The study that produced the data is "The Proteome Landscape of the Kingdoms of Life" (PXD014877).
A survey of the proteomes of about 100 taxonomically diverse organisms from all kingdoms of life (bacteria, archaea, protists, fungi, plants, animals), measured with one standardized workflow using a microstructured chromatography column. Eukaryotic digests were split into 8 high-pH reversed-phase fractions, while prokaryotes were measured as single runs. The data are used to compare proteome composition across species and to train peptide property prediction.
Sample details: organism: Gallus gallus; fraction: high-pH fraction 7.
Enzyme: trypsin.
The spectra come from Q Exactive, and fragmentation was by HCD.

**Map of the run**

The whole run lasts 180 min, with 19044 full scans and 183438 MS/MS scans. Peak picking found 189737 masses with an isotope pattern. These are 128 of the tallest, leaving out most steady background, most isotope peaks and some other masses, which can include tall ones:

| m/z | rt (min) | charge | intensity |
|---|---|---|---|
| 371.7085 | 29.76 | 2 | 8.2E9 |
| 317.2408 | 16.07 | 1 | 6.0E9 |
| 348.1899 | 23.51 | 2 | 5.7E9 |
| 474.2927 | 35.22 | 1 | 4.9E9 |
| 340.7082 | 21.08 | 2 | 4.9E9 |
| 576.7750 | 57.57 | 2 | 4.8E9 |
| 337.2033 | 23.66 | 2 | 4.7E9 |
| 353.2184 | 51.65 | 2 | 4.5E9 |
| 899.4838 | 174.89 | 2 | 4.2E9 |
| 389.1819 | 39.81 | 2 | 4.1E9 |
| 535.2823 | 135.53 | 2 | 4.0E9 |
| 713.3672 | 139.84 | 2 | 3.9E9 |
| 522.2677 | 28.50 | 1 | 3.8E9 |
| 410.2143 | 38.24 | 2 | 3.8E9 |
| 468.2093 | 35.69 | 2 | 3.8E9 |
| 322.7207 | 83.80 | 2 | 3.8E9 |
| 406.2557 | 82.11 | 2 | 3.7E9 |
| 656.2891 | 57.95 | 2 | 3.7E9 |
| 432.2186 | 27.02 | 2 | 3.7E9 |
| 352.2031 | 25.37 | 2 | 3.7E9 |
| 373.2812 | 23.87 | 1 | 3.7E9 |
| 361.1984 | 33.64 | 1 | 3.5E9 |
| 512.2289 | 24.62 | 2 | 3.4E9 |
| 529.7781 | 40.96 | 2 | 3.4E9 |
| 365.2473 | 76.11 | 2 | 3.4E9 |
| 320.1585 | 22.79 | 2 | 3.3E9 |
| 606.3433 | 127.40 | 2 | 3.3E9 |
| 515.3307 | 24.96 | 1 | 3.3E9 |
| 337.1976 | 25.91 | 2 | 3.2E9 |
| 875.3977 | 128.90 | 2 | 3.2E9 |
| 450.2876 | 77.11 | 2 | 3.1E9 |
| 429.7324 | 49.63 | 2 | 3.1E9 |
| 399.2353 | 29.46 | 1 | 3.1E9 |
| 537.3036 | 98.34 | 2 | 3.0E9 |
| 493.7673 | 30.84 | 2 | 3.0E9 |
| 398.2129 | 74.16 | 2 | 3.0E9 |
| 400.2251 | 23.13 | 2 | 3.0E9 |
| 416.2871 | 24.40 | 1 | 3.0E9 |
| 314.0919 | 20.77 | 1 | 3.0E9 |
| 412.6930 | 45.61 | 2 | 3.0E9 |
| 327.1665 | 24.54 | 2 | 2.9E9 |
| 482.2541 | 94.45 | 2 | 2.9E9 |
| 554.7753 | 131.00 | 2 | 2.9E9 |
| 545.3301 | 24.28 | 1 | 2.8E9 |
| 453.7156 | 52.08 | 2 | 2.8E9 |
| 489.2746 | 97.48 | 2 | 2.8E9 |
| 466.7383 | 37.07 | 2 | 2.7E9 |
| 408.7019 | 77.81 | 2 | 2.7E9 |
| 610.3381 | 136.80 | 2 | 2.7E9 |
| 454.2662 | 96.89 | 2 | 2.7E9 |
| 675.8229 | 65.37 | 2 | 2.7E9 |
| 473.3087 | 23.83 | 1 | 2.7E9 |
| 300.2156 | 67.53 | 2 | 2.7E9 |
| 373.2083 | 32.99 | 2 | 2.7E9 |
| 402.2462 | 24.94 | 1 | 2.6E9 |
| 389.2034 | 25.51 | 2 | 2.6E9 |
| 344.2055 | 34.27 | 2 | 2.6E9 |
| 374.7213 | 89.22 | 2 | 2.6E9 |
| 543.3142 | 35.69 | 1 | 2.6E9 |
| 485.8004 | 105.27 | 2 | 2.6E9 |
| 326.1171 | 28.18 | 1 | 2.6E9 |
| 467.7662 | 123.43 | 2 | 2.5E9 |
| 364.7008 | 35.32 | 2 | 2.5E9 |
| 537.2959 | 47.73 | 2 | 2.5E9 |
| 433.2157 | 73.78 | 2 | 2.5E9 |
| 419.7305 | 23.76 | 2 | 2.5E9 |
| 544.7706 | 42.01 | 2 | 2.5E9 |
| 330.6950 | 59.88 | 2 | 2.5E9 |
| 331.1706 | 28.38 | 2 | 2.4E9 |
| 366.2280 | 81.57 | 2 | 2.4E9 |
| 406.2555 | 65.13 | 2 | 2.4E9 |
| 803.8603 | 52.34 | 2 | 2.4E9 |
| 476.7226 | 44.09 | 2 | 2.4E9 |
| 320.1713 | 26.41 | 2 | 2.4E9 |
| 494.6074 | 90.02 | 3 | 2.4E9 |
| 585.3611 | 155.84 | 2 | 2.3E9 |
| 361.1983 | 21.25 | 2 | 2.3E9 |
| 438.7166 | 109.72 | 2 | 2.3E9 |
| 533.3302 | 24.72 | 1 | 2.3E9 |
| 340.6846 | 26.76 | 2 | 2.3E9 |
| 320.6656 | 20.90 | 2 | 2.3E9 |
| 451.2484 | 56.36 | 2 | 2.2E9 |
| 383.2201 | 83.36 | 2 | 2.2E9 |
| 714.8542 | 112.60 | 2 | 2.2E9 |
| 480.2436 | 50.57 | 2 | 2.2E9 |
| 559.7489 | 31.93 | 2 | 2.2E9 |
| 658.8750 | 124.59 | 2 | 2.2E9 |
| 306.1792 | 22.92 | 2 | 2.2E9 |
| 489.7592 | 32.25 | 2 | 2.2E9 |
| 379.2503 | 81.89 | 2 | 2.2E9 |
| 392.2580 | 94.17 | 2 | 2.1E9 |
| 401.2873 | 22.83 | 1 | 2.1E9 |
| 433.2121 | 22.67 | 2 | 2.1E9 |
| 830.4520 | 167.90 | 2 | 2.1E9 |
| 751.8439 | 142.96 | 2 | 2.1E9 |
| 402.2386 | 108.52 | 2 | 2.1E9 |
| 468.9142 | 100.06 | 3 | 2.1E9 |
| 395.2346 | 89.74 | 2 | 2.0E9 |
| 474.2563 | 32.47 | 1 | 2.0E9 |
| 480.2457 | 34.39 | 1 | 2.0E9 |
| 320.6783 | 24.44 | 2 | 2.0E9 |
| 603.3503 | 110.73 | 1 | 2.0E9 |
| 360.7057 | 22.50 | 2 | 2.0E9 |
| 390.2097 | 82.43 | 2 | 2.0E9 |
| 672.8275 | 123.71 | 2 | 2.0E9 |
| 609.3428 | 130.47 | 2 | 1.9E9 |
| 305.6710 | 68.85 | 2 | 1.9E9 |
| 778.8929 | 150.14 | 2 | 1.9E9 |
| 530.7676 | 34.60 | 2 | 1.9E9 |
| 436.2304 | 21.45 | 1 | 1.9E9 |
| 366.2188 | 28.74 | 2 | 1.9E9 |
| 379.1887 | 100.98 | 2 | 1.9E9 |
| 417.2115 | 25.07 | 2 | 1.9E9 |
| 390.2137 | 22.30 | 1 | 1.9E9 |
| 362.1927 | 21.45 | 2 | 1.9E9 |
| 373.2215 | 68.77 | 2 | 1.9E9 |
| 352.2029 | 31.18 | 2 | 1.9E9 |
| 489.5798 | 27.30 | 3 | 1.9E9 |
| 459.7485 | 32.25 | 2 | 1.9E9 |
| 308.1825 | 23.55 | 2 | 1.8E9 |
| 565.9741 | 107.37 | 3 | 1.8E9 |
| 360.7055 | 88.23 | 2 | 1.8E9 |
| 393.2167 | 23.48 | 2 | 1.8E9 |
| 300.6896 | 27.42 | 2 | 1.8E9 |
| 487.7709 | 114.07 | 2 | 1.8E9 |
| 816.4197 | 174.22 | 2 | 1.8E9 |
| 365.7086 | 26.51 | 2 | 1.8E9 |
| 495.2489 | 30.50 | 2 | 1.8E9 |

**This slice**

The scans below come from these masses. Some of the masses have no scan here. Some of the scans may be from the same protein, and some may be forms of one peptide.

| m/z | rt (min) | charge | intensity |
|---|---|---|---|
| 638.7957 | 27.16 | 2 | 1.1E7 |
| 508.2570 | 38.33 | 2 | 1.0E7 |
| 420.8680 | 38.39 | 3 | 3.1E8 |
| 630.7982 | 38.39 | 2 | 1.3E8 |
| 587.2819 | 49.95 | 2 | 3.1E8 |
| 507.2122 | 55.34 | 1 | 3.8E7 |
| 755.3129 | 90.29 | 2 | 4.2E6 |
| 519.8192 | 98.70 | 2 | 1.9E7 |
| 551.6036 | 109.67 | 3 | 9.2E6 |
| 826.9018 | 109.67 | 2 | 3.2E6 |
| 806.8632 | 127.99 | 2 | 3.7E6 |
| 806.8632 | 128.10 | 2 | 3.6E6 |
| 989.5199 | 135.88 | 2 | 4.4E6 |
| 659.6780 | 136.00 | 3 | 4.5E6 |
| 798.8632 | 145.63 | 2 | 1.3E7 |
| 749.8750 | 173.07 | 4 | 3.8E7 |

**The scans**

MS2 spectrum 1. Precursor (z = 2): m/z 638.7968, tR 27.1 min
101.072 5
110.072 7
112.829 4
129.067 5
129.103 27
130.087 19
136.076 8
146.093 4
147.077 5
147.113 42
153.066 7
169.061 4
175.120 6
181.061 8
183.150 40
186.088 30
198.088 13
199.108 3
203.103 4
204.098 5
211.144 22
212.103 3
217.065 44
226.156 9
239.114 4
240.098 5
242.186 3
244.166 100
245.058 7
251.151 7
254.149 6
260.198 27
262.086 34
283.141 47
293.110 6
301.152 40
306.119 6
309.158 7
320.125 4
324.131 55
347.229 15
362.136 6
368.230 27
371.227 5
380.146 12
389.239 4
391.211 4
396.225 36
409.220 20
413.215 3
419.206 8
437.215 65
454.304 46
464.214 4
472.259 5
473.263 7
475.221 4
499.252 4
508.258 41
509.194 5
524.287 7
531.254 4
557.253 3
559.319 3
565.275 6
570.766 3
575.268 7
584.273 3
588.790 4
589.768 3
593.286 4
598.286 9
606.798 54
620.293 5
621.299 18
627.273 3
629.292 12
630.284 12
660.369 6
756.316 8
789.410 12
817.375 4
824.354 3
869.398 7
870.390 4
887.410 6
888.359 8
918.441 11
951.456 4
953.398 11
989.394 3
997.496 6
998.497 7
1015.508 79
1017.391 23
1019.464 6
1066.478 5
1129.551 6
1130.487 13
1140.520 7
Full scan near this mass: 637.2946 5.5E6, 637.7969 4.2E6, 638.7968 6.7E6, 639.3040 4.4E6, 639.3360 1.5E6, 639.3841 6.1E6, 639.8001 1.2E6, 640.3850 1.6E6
Peak labels:
147.113,y1
260.198,y2
389.239,y3
660.369,y5
789.410,y6
1015.508,y8
508.258,y8^2
1129.551,y9
565.275,y9^2
262.086,b2
888.359,b7
1017.391,b8
1130.487,b9
129.103,y1-H2O
130.087,y1-NH3
242.186,y2-H2O
371.227,y3-H2O
997.496,y8-H2O
499.252,y8-H2O^2
198.088,b2-CH4SO
245.058,b2-NH3
824.354,b7-CH4SO
953.398,b8-CH4SO
1066.478,b9-CH4SO
606.798,precursor-CH4SO^2
630.284,precursor-NH3^2
627.273,internal PEERD
756.316,internal PEERDE
998.497,y8-H2O iso1
Best match: M(ox)NPEERDELK (confidence 99%)

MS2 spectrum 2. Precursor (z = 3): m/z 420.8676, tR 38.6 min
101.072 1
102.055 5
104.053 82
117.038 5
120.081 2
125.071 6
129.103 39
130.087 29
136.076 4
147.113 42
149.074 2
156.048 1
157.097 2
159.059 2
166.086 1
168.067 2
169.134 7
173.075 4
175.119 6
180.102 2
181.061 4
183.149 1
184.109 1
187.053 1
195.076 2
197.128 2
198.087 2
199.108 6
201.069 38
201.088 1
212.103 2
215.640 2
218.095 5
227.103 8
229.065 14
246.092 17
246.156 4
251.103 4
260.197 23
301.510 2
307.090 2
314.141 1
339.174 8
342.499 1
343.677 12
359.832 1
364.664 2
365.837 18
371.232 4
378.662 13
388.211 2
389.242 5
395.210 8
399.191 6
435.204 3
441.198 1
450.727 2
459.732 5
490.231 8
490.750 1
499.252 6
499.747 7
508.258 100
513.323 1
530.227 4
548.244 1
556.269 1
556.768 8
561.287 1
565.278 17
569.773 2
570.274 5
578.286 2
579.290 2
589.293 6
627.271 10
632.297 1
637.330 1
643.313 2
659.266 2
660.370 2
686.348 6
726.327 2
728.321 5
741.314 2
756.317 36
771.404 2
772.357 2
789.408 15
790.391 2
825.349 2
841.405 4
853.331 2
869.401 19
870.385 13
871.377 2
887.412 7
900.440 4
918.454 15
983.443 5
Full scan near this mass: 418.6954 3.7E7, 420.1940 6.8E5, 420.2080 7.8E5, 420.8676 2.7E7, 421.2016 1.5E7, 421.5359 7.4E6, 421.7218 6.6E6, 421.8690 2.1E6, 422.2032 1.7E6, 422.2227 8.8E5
Relative to scan 1, this peptide measures about 16.00 Da lighter. Recurring here: that scan's y1, y2, y3, y5, y6, y8^2 and y9^2. Moved by the same mass: that scan's b2 to 246.092.
Peak labels:
147.113,y1
260.197,y2
389.242,y3
660.370,y5
789.408,y6
395.210,y6^2
918.454,y7
459.732,y7^2
508.258,y8^2
339.174,y8^3
565.278,y9^2
246.092,b2
129.103,y1-H2O
130.087,y1-NH3
371.232,y3-H2O
771.404,y6-H2O
900.440,y7-H2O
450.727,y7-H2O^2
499.252,y8-H2O^2
499.747,y8-NH3^2
556.269,y9-H2O^2
556.768,y9-NH3^2
229.065,b2-NH3
218.095,a2
184.109,internal NP-CO
199.108,internal PE-CO
212.103,internal NP
227.103,internal PE
627.271,internal PEERD
756.317,internal PEERDE
102.055,E immonium
104.053,M immonium
Best match: MNPEERDELK (confidence 99%)

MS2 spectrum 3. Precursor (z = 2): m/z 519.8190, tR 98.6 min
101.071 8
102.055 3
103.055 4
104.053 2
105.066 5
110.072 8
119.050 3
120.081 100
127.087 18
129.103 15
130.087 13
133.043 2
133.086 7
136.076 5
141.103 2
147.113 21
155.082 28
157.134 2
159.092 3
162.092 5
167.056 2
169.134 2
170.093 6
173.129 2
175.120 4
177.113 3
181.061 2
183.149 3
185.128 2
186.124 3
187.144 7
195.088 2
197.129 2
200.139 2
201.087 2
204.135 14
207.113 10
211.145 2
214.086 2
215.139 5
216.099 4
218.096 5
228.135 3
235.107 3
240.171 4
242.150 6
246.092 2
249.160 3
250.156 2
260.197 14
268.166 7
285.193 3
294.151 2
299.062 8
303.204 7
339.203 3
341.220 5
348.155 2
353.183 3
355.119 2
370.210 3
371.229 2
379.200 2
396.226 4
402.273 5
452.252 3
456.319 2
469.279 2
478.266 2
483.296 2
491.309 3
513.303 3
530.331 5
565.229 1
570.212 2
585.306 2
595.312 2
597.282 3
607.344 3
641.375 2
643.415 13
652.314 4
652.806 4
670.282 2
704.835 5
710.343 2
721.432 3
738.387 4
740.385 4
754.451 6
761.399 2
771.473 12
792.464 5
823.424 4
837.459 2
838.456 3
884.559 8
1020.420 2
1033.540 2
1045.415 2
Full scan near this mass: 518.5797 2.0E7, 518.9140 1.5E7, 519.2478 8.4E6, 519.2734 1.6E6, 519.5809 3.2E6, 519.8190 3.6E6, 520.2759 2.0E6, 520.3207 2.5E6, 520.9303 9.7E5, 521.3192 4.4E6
Peak labels:
147.113,y1
204.135,y2
303.204,y3
402.273,y4
530.331,y5
643.415,y6
771.473,y7
884.559,y8
491.309,y9^2
155.082,b2
268.166,b3
396.226,b4
129.103,y1-H2O
130.087,y1-NH3
186.124,y2-H2O
285.193,y3-H2O
513.303,y5-NH3
754.451,y7-NH3
250.156,b3-H2O
379.200,b4-NH3
127.087,a2
240.171,a3
339.203,internal PLQ
341.220,internal IQV
370.210,internal QIQ
469.279,internal QIQV
483.296,internal LQIQ
101.071,Q immonium
Best match: GPLQIQVVGK (confidence 99%)

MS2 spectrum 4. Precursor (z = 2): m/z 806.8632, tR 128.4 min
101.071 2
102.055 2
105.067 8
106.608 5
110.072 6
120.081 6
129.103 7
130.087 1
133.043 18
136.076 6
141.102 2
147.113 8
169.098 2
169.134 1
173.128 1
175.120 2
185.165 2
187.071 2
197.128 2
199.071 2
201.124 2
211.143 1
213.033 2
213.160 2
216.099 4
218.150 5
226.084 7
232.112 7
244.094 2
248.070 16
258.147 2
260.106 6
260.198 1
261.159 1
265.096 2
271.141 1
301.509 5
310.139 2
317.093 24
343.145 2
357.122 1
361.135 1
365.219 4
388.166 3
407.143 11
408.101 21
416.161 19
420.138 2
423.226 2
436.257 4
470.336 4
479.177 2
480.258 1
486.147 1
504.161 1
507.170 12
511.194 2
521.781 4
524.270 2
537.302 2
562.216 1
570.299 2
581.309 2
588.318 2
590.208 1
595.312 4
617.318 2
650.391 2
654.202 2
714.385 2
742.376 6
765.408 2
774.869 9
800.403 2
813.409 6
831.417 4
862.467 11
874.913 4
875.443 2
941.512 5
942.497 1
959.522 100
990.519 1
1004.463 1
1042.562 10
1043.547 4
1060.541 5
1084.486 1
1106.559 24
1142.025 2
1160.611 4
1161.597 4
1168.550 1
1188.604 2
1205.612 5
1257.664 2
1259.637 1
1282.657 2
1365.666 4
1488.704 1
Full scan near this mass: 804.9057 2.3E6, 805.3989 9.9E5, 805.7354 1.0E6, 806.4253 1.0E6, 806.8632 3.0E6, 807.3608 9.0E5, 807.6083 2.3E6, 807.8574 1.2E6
Peak labels:
147.113,y1
218.150,y2
365.219,y3
436.257,y4
537.302,y5
650.391,y6
765.408,y7
862.467,y8
959.522,y9
1106.559,y10
1365.666,y12
248.070,b2
408.101,b3
507.170,b4
654.202,b5
129.103,y1-H2O
130.087,y1-NH3
201.124,y2-NH3
423.226,y8-NH3^2
941.512,y9-H2O
942.497,y9-NH3
1042.562,y10-CH4SO
1188.604,y11-NH3
590.208,b5-CH4SO
479.177,a4
774.869,precursor-CH4SO^2
232.112,internal C(cam)V-CO
260.106,internal C(cam)V
310.139,internal PPD
407.143,internal C(cam)VM(ox)
420.138,internal C(cam)C(cam)V
524.270,internal PPDLT
595.312,internal PPDLTA
120.081,F immonium
133.043,C(cam) immonium
Best match: SC(cam)C(cam)VM(ox)PPDLTAFAK (confidence 99%)

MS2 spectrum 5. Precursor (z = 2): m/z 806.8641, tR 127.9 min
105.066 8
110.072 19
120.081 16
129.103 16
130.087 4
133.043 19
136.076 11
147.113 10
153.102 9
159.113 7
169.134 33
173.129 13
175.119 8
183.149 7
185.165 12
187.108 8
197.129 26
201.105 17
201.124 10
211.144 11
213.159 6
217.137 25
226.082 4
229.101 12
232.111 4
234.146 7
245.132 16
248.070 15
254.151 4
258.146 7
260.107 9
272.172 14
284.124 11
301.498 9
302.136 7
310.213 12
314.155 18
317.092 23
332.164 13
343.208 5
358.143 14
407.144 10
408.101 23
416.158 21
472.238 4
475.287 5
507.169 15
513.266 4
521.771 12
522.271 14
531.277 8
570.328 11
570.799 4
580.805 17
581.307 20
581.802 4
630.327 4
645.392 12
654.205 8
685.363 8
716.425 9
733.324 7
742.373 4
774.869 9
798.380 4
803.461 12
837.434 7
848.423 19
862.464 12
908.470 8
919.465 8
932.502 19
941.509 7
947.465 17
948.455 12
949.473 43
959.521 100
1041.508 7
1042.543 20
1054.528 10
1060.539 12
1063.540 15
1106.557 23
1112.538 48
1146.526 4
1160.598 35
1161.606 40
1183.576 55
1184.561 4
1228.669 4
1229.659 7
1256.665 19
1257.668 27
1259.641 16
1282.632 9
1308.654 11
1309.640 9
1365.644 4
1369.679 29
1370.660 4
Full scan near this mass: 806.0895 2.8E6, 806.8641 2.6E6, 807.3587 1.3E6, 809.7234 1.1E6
The same precursor as scan 4. Shared peaks include scan 4's b3, b4, b5, y1, y8, y9, y10 and y12.
Peak labels:
147.113,y1
862.464,y8
959.521,y9
1106.557,y10
1365.644,y12
248.070,b2
408.101,b3
507.169,b4
654.205,b5
129.103,y1-H2O
130.087,y1-NH3
201.124,y2-NH3
941.509,y9-H2O
774.869,precursor-CH4SO^2
120.081,F immonium
133.043,C(cam) immonium
Best match: SC(cam)C(cam)VM(ox)PPDLTAFAK (confidence 75%) or something else (confidence 25%)

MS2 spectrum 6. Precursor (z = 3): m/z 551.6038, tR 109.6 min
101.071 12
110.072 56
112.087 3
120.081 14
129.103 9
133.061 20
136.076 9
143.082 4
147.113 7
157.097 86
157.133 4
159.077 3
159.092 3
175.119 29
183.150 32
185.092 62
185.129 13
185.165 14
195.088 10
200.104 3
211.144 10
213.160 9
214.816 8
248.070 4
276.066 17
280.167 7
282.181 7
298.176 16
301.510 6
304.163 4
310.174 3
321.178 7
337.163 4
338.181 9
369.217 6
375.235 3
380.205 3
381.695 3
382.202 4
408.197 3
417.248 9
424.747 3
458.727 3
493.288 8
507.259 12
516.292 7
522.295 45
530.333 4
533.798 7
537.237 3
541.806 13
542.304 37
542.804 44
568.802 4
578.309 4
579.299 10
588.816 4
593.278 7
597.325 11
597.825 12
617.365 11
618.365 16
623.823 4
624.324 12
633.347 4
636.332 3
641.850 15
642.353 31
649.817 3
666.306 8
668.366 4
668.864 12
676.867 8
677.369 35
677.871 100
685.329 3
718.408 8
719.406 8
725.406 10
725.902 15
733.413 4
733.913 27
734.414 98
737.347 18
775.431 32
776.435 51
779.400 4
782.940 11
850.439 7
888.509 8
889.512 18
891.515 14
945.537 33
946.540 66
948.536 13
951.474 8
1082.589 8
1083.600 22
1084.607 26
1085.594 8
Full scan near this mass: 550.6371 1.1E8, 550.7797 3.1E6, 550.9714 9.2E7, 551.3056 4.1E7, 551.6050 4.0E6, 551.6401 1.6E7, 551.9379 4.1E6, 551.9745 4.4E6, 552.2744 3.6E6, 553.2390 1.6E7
Peak labels:
147.113,y1
321.178,y3
507.259,y4
737.347,y6
850.439,y7
951.474,y8
568.802,y9^2
276.066,b2
458.727,b7^2
129.103,y1-H2O
623.823,y10-H2O^2
624.324,y10-NH3^2
248.070,a2
101.071,Q immonium
159.092,W immonium
Best match: DC(cam)IQK(cam)TLTEWSSK (confidence 40%) or something else (confidence 60%)

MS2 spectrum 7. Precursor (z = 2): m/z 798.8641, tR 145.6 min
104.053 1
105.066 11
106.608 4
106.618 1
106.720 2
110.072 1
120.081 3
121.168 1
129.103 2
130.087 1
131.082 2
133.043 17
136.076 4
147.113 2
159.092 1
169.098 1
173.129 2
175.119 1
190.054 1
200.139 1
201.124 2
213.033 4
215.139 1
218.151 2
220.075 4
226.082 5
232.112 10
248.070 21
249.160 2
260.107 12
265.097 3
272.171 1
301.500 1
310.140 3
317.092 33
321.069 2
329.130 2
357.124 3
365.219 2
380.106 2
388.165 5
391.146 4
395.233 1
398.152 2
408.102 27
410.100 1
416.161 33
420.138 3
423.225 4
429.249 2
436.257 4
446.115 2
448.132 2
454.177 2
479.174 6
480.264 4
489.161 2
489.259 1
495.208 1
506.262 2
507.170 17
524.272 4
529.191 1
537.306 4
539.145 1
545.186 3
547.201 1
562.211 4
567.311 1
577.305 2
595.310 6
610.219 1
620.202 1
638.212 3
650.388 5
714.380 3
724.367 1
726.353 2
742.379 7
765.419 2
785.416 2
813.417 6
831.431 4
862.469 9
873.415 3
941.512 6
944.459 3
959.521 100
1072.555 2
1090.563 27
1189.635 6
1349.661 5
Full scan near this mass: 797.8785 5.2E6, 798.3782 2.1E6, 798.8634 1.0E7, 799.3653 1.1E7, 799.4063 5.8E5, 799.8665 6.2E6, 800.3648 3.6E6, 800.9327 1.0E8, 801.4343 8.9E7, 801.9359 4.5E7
Against scan 4, the neutral mass is about 16.00 Da lighter. Shared peaks include scan 4's y2, y3, y4, y5, y6, y7, y8 and y9. Moved by the same mass: scan 4's b5 to 638.212, y10 to 1090.563, y12 to 1349.661.
Peak labels:
147.113,y1
218.151,y2
365.219,y3
436.257,y4
537.306,y5
650.388,y6
765.419,y7
862.469,y8
959.521,y9
480.264,y9^2
1090.563,y10
1189.635,y11
1349.661,y12
248.070,b2
408.102,b3
507.170,b4
638.212,b5
129.103,y1-H2O
130.087,y1-NH3
200.139,y2-H2O
201.124,y2-NH3
423.225,y8-NH3^2
941.512,y9-H2O
1072.555,y10-H2O
489.161,b4-H2O
620.202,b5-H2O
220.075,a2
380.106,a3
479.174,a4
610.219,a5
215.139,internal LT
232.112,internal C(cam)V-CO
260.107,internal C(cam)V
310.140,internal PPD
321.069,internal C(cam)C(cam)
391.146,internal C(cam)VM
420.138,internal C(cam)C(cam)V
524.272,internal PPDLT
595.310,internal PPDLTA
104.053,M immonium
120.081,F immonium
133.043,C(cam) immonium
Best match: SC(cam)C(cam)VMPPDLTAFAK (confidence 99%)

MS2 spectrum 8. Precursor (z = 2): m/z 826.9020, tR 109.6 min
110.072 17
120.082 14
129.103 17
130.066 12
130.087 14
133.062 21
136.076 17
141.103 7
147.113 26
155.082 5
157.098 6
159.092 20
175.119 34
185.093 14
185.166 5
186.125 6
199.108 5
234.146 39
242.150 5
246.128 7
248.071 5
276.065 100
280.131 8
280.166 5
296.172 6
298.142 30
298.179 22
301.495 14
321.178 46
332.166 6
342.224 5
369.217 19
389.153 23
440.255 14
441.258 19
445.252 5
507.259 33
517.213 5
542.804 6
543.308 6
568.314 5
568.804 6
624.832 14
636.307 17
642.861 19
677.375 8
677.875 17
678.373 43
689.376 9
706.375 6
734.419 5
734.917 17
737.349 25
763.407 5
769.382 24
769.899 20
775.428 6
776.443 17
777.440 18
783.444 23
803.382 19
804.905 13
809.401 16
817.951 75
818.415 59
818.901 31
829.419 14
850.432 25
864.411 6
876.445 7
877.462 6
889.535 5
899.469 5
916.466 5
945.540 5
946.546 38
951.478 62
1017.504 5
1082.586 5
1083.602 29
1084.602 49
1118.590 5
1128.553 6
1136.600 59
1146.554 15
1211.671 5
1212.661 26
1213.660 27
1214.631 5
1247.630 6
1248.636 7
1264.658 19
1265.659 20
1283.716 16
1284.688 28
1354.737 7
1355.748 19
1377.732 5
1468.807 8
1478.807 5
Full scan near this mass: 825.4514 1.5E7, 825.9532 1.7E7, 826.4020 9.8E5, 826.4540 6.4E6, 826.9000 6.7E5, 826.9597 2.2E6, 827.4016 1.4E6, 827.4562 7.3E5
Peak labels:
147.113,y1
234.146,y2
321.178,y3
507.259,y4
636.307,y5
737.349,y6
850.432,y7
951.478,y8
1136.600,y9
568.804,y9^2
1264.658,y10
1377.732,y11
689.376,y11^2
769.382,y12^2
276.065,b2
389.153,b3
517.213,b4
803.382,b6
916.466,b7
1017.504,b8
1146.554,b9
129.103,y1-H2O
130.087,y1-NH3
1118.590,y9-H2O
1247.630,y10-NH3
1128.553,b9-H2O
248.071,a2
159.092,W immonium
1248.636,y10-NH3 iso1
1265.659,y10 iso1
Best match: DC(cam)IQK(cam)TLTEWSSK (confidence 90%)

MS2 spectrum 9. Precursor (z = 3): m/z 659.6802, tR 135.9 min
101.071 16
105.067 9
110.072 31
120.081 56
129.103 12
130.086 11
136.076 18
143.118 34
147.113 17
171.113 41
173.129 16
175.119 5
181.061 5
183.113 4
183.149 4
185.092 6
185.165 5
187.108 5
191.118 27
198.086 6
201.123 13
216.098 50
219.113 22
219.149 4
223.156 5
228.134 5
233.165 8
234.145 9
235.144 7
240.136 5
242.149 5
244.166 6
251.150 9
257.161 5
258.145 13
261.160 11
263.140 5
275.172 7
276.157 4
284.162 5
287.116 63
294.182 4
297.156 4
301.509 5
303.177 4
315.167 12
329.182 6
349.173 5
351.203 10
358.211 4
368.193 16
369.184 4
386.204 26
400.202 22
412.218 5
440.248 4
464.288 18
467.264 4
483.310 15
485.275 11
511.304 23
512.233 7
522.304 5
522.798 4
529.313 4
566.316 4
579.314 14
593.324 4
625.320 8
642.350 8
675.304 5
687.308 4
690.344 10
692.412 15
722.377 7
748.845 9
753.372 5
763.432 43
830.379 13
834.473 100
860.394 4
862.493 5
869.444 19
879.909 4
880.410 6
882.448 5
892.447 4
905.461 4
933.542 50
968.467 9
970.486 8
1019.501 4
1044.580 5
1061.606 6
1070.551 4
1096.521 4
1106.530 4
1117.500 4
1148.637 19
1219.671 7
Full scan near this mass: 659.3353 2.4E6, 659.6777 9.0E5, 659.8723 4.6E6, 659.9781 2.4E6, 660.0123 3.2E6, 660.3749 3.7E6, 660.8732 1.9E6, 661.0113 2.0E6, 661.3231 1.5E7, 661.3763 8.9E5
Peak labels:
147.113,y1
234.145,y2
349.173,y3
512.233,y4
625.320,y5
753.372,y6
968.467,y8
1096.521,y9
690.344,y12^2
171.113,b2
258.145,b3
386.204,b4
129.103,y1-H2O
130.086,y1-NH3
240.136,b3-H2O
368.193,b4-H2O
143.118,a2
358.211,a4
101.071,Q immonium
136.076,Y immonium
Best match: GLSQLVPSVQSQQLYDSK (confidence 95%)

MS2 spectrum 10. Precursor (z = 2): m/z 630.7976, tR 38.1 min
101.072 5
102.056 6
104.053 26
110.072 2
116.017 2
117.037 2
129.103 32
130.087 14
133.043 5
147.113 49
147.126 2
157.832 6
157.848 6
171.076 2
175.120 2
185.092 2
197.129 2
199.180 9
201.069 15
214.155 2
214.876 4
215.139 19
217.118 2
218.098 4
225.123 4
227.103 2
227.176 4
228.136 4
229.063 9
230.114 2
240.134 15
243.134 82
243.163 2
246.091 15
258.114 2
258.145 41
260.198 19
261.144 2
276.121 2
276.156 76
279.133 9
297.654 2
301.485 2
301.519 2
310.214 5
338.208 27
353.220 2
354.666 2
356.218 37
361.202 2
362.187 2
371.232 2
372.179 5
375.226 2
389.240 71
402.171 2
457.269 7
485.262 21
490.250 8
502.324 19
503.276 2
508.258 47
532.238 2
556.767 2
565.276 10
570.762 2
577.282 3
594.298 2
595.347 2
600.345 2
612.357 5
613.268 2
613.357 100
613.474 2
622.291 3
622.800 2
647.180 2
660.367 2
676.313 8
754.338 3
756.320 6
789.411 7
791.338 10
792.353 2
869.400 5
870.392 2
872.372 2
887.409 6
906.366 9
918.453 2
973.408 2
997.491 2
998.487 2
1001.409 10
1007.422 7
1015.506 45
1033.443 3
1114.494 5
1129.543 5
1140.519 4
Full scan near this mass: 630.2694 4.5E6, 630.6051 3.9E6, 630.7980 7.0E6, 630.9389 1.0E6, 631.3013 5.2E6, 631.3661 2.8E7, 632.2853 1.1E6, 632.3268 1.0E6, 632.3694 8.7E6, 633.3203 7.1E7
The same neutral mass as scan 2, at another charge and at about the same time. The peaks in common include scan 2's y1, y2, y3, y5, y6, y7, y8^2 and y9^2.
Peak labels:
147.113,y1
260.198,y2
389.240,y3
660.367,y5
789.411,y6
918.453,y7
1015.506,y8
508.258,y8^2
1129.543,y9
565.276,y9^2
246.091,b2
1001.409,b8
1114.494,b9
129.103,y1-H2O
130.087,y1-NH3
371.232,y3-H2O
997.491,y8-H2O
998.487,y8-NH3
556.767,y9-NH3^2
229.063,b2-NH3
218.098,a2
973.408,a8
622.291,precursor-NH3^2
756.320,internal PEERDE
102.056,E immonium
104.053,M immonium
Best match: MNPEERDELK (confidence 99%)
Apparently also in the isolation window: QLHQSC(cam)QTDDGEDDLK, charge 3, m/z 630.27; its peaks: y3 375.226, y4 490.250, b5 594.298, y6 676.313, y7 791.338, y8 906.366, y9 1007.422

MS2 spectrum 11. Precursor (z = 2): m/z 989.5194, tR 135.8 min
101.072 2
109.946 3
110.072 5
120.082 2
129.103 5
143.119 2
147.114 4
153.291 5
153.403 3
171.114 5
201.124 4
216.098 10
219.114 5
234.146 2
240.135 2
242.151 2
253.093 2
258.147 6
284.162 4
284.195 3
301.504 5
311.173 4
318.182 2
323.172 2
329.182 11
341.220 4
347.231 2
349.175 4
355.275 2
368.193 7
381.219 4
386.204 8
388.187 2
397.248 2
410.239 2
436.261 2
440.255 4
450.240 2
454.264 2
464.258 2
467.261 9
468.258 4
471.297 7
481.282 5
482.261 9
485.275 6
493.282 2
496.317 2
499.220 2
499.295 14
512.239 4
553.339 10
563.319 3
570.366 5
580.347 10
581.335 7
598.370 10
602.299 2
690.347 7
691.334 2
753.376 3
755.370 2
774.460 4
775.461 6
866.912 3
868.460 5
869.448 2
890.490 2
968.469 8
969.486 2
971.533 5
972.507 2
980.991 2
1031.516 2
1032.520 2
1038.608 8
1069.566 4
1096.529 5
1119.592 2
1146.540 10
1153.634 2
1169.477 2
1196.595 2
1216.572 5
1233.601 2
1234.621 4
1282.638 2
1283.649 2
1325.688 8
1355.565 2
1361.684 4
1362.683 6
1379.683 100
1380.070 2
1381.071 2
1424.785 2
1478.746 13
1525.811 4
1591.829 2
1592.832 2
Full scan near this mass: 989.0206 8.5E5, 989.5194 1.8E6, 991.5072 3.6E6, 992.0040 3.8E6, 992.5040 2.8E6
Peak labels:
147.114,y1
234.146,y2
349.175,y3
512.239,y4
753.376,y6
968.469,y8
1096.529,y9
1282.638,y11
1379.683,y12
690.347,y12^2
1478.746,y13
1591.829,y14
171.114,b2
258.147,b3
386.204,b4
499.295,b5
598.370,b6
129.103,y1-H2O
1361.684,y12-H2O
1362.683,y12-NH3
240.135,b3-H2O
368.193,b4-H2O
481.282,b5-H2O
482.261,b5-NH3
580.347,b6-H2O
581.335,b6-NH3
143.119,a2
471.297,a5
570.366,a6
201.124,internal LS
216.098,internal SQ
242.151,internal QL
284.162,internal VPS
311.173,internal LSQ-H2O
329.182,internal LSQ
341.220,internal QLV
397.248,internal LVPS
101.072,Q immonium
1283.649,y11 iso1
1592.832,y14 iso1
Best match: GLSQLVPSVQSQQLYDSK as its M+1 isotope (confidence 99%)

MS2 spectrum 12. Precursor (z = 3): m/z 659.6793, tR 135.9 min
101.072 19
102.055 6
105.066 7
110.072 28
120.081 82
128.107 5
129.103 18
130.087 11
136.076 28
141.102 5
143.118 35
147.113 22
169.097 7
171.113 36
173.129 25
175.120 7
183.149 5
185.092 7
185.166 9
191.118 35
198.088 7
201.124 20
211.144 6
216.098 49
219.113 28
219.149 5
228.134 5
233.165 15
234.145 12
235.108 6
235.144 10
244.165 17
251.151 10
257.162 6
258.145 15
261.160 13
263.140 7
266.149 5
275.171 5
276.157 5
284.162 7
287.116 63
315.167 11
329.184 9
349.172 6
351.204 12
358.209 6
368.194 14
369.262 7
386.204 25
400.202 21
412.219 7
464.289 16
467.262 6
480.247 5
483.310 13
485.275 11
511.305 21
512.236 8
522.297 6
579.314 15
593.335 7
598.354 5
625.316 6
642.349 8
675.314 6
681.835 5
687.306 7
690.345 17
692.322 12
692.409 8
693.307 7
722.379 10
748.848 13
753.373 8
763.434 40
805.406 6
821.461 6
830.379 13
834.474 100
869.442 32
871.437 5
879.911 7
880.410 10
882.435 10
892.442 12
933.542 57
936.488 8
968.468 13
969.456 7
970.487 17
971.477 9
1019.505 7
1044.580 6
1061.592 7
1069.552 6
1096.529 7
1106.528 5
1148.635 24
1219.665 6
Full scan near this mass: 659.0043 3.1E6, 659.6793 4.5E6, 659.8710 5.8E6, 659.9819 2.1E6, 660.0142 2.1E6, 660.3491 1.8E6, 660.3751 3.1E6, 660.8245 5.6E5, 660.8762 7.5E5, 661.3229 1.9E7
Same precursor as scan 9 and at about the same time. Recurring here: that scan's y2, y3, y4, y5, y6, y8, y9 and y12^2.
Peak labels:
147.113,y1
234.145,y2
349.172,y3
512.236,y4
625.316,y5
753.373,y6
968.468,y8
1096.529,y9
690.345,y12^2
171.113,b2
258.145,b3
386.204,b4
598.354,b6
129.103,y1-H2O
130.087,y1-NH3
681.835,y12-NH3^2
368.194,b4-H2O
143.118,a2
358.209,a4
101.072,Q immonium
136.076,Y immonium
Best match: GLSQLVPSVQSQQLYDSK (confidence 95%)

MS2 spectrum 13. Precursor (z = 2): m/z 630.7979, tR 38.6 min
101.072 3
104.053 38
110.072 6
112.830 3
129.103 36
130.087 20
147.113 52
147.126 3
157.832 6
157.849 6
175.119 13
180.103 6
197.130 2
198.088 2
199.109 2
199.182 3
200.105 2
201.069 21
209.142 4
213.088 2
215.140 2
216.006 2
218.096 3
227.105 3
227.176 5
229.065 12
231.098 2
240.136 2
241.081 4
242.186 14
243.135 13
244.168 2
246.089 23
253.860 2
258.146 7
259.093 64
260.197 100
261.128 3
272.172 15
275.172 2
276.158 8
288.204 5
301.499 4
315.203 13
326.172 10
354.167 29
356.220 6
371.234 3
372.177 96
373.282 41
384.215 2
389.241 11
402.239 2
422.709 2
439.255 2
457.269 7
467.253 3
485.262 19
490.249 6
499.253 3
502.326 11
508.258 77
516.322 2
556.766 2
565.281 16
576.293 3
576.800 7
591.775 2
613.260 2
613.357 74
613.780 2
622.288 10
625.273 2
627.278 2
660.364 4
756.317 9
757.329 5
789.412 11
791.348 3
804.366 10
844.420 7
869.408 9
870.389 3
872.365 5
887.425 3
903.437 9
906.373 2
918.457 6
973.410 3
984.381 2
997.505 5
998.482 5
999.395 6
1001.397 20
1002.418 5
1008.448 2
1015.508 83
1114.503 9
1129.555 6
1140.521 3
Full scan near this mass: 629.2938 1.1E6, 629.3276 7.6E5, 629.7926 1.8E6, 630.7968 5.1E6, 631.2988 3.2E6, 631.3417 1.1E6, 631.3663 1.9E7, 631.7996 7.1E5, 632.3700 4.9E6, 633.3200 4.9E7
The same neutral mass as scan 2, in a different charge state and at about the same time. Shared peaks include scan 2's y1, y2, y3, y5, y6, y7, y8^2 and y9^2.
Peak labels:
147.113,y1
260.197,y2
389.241,y3
660.364,y5
789.412,y6
918.457,y7
1015.508,y8
508.258,y8^2
1129.555,y9
565.281,y9^2
246.089,b2
757.329,b6
872.365,b7
1001.397,b8
1114.503,b9
129.103,y1-H2O
130.087,y1-NH3
242.186,y2-H2O
371.234,y3-H2O
997.505,y8-H2O
998.482,y8-NH3
499.253,y8-H2O^2
556.766,y9-NH3^2
229.065,b2-NH3
984.381,b8-NH3
218.096,a2
973.410,a8
622.288,precursor-NH3^2
199.109,internal PE-CO
215.140,internal EL-CO
227.105,internal PE
231.098,internal EE-CO
241.081,internal EE-H2O
243.135,internal EL
259.093,internal EE
627.278,internal PEERD
756.317,internal PEERDE
104.053,M immonium
Best match: MNPEERDELK (confidence 99%)

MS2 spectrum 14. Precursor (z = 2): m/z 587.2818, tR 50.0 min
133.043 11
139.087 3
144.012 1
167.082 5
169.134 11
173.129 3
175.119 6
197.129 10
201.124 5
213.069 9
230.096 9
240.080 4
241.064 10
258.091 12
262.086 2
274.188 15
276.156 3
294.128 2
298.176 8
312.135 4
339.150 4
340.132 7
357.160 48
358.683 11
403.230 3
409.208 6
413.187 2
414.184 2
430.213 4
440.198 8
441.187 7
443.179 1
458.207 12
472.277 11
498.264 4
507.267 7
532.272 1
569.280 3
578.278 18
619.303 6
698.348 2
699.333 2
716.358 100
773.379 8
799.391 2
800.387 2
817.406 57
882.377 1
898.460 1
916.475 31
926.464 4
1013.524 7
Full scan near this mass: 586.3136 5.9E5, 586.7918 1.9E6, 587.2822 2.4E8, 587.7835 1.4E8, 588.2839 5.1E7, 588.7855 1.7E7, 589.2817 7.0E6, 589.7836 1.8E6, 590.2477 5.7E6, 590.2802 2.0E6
Peak labels:
175.119,y1
274.188,y2
403.230,y3
532.272,y4
619.303,y5
716.358,y6
358.683,y6^2
817.406,y7
409.208,y7^2
916.475,y8
1013.524,y9
507.267,y9^2
258.091,b2
357.160,b3
458.207,b4
698.348,y6-H2O
699.333,y6-NH3
799.391,y7-H2O
800.387,y7-NH3
898.460,y8-H2O
498.264,y9-H2O^2
240.080,b2-H2O
339.150,b3-H2O
440.198,b4-H2O
133.043,a1
230.096,a2
430.213,a4
578.278,precursor-H2O^2
169.134,internal PV-CO
173.129,internal VT-CO
197.129,internal PV
201.124,internal VT
298.176,internal PVT
443.179,internal PSEE
Best match: C(cam)PVTPSEEVR (confidence 99%)

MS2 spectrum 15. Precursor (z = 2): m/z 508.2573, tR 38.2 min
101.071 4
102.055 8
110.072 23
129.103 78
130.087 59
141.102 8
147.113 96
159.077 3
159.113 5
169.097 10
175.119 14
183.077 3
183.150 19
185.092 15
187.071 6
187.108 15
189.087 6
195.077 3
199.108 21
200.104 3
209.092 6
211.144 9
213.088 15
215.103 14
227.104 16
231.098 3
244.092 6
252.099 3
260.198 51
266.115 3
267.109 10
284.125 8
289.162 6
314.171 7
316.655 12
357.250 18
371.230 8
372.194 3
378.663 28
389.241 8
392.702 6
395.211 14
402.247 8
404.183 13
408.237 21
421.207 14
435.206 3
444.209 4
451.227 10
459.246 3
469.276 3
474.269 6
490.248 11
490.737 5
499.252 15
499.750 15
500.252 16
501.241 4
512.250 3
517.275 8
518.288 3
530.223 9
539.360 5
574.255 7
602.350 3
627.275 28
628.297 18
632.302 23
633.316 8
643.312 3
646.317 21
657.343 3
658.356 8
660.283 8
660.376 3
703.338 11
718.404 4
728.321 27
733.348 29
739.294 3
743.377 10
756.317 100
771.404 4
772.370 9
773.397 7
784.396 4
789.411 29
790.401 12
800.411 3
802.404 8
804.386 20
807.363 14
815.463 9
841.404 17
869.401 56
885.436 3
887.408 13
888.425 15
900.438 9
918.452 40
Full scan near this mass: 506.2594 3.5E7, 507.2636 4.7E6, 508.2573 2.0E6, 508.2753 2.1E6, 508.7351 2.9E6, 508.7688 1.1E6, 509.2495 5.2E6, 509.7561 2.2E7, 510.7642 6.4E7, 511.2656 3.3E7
Against scan 10, this peptide measures about 245.08 Da lighter. Shared peaks include scan 10's y1, y2, y3, y5, y6 and y7. Moved by the same mass: that scan's b8 to 756.317 (b6 here), b9 to 869.401 (b7 here).
Peak labels:
147.113,y1
260.198,y2
389.241,y3
660.376,y5
789.411,y6
395.211,y6^2
918.452,y7
227.104,b2
512.250,b4
627.275,b5
756.317,b6
378.663,b6^2
869.401,b7
435.206,b7^2
129.103,y1-H2O
130.087,y1-NH3
371.230,y3-H2O
771.404,y6-H2O
900.438,y7-H2O
209.092,b2-H2O
739.294,b6-NH3
199.108,a2
728.321,a6
841.404,a7
499.252,precursor-H2O^2
499.750,precursor-NH3^2
530.223,internal EERD
102.055,E immonium
500.252,precursor-NH3^2 iso1
Best match: PEERDELK (confidence 99%)

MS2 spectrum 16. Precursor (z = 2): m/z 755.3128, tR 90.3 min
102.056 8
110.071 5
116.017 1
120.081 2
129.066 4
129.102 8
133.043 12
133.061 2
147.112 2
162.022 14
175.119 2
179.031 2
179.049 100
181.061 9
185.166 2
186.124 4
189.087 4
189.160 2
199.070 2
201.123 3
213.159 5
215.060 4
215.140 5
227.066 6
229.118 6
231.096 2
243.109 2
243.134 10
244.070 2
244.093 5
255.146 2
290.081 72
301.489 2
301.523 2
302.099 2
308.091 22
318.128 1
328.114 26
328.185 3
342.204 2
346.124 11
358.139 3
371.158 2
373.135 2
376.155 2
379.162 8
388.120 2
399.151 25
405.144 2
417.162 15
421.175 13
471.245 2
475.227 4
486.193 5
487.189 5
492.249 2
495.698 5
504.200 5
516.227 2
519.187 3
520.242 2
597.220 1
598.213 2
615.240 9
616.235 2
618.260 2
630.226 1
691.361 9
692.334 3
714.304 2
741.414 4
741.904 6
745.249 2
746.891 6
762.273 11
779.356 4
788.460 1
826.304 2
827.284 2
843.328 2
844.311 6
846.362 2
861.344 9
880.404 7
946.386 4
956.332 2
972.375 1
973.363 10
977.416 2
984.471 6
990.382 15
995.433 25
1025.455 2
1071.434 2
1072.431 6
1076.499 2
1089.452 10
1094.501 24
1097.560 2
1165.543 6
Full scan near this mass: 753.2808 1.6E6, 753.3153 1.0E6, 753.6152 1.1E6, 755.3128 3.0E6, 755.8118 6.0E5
Peak labels:
179.049,y1
308.091,y2
421.175,y3
520.242,y4
244.093,b2
358.139,b3
486.193,b4
615.240,b5
762.273,b6
861.344,b7
990.382,b8
1089.452,b9
290.081,y2-H2O
227.066,b2-NH3
598.213,b5-NH3
745.249,b6-NH3
843.328,b7-H2O
844.311,b7-NH3
972.375,b8-H2O
973.363,b8-NH3
1025.455,b9-CH4SO
1071.434,b9-H2O
1072.431,b9-NH3
185.166,internal VL-CO
201.123,internal VE-CO
213.159,internal VL
215.140,internal LE-CO
229.118,internal VE
243.109,internal QN
243.134,internal LE
328.185,internal VEV
342.204,internal EVL
376.155,internal EM(ox)V
405.144,internal QEM(ox)
471.245,internal EVLE
519.187,internal NQEM(ox)
102.056,E immonium
133.043,C(cam) immonium
Best match: DQNQEM(ox)VEVLEC(cam) (confidence 99%)

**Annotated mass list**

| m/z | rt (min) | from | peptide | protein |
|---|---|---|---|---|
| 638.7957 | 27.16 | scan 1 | M(ox)NPEERDELK | Glutamate--cysteine ligase regulatory subunit (Q5ZL03) |
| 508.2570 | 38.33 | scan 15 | PEERDELK | Glutamate--cysteine ligase regulatory subunit (Q5ZL03) |
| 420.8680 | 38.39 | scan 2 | MNPEERDELK | Glutamate--cysteine ligase regulatory subunit (Q5ZL03) |
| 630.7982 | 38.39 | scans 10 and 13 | MNPEERDELK | Glutamate--cysteine ligase regulatory subunit (Q5ZL03) |
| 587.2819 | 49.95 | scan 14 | C(cam)PVTPSEEVR | Glutamate--cysteine ligase regulatory subunit (Q5ZL03) |
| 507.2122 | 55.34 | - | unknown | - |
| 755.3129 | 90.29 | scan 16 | DQNQEM(ox)VEVLEC(cam) | Glutamate--cysteine ligase regulatory subunit (Q5ZL03) |
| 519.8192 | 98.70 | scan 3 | GPLQIQVVGK | BICRA |
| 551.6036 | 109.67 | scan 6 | DC(cam)IQK(cam)TLTEWSSK (only a guess) | Glutamate--cysteine ligase regulatory subunit (Q5ZL03), if the peptide is right |
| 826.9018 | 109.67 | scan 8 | DC(cam)IQK(cam)TLTEWSSK | Glutamate--cysteine ligase regulatory subunit (Q5ZL03) |
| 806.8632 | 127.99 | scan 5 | SC(cam)C(cam)VM(ox)PPDLTAFAK (uncertain) | Glutamate--cysteine ligase regulatory subunit (Q5ZL03), if the peptide is right |
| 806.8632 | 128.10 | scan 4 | SC(cam)C(cam)VM(ox)PPDLTAFAK | Glutamate--cysteine ligase regulatory subunit (Q5ZL03) |
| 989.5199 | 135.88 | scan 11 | GLSQLVPSVQSQQLYDSK as its M+1 isotope | BICRA |
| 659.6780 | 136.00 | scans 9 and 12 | GLSQLVPSVQSQQLYDSK | BICRA |
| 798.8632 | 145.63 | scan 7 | SC(cam)C(cam)VMPPDLTAFAK | Glutamate--cysteine ligase regulatory subunit (Q5ZL03) |
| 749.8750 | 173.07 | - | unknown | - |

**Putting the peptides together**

- Scans 1, 2, 4, 7, 8, 10, 13, 14, 15 and 16: 6 peptides of Glutamate--cysteine ligase regulatory subunit (RCJMB04_8g18, Q5ZL03). These scans cover residues 33-55, 59-70, 79-88 and 189-202 of its 271 residues. Scans 5 and 6 may belong here too.
- Scans 3, 9, 11 and 12: 2 peptides of BRD4 interacting chromatin remodeling complex associated protein (BICRA, A0A8V0YEZ5). These scans cover residues 823-850 of its 1364 residues.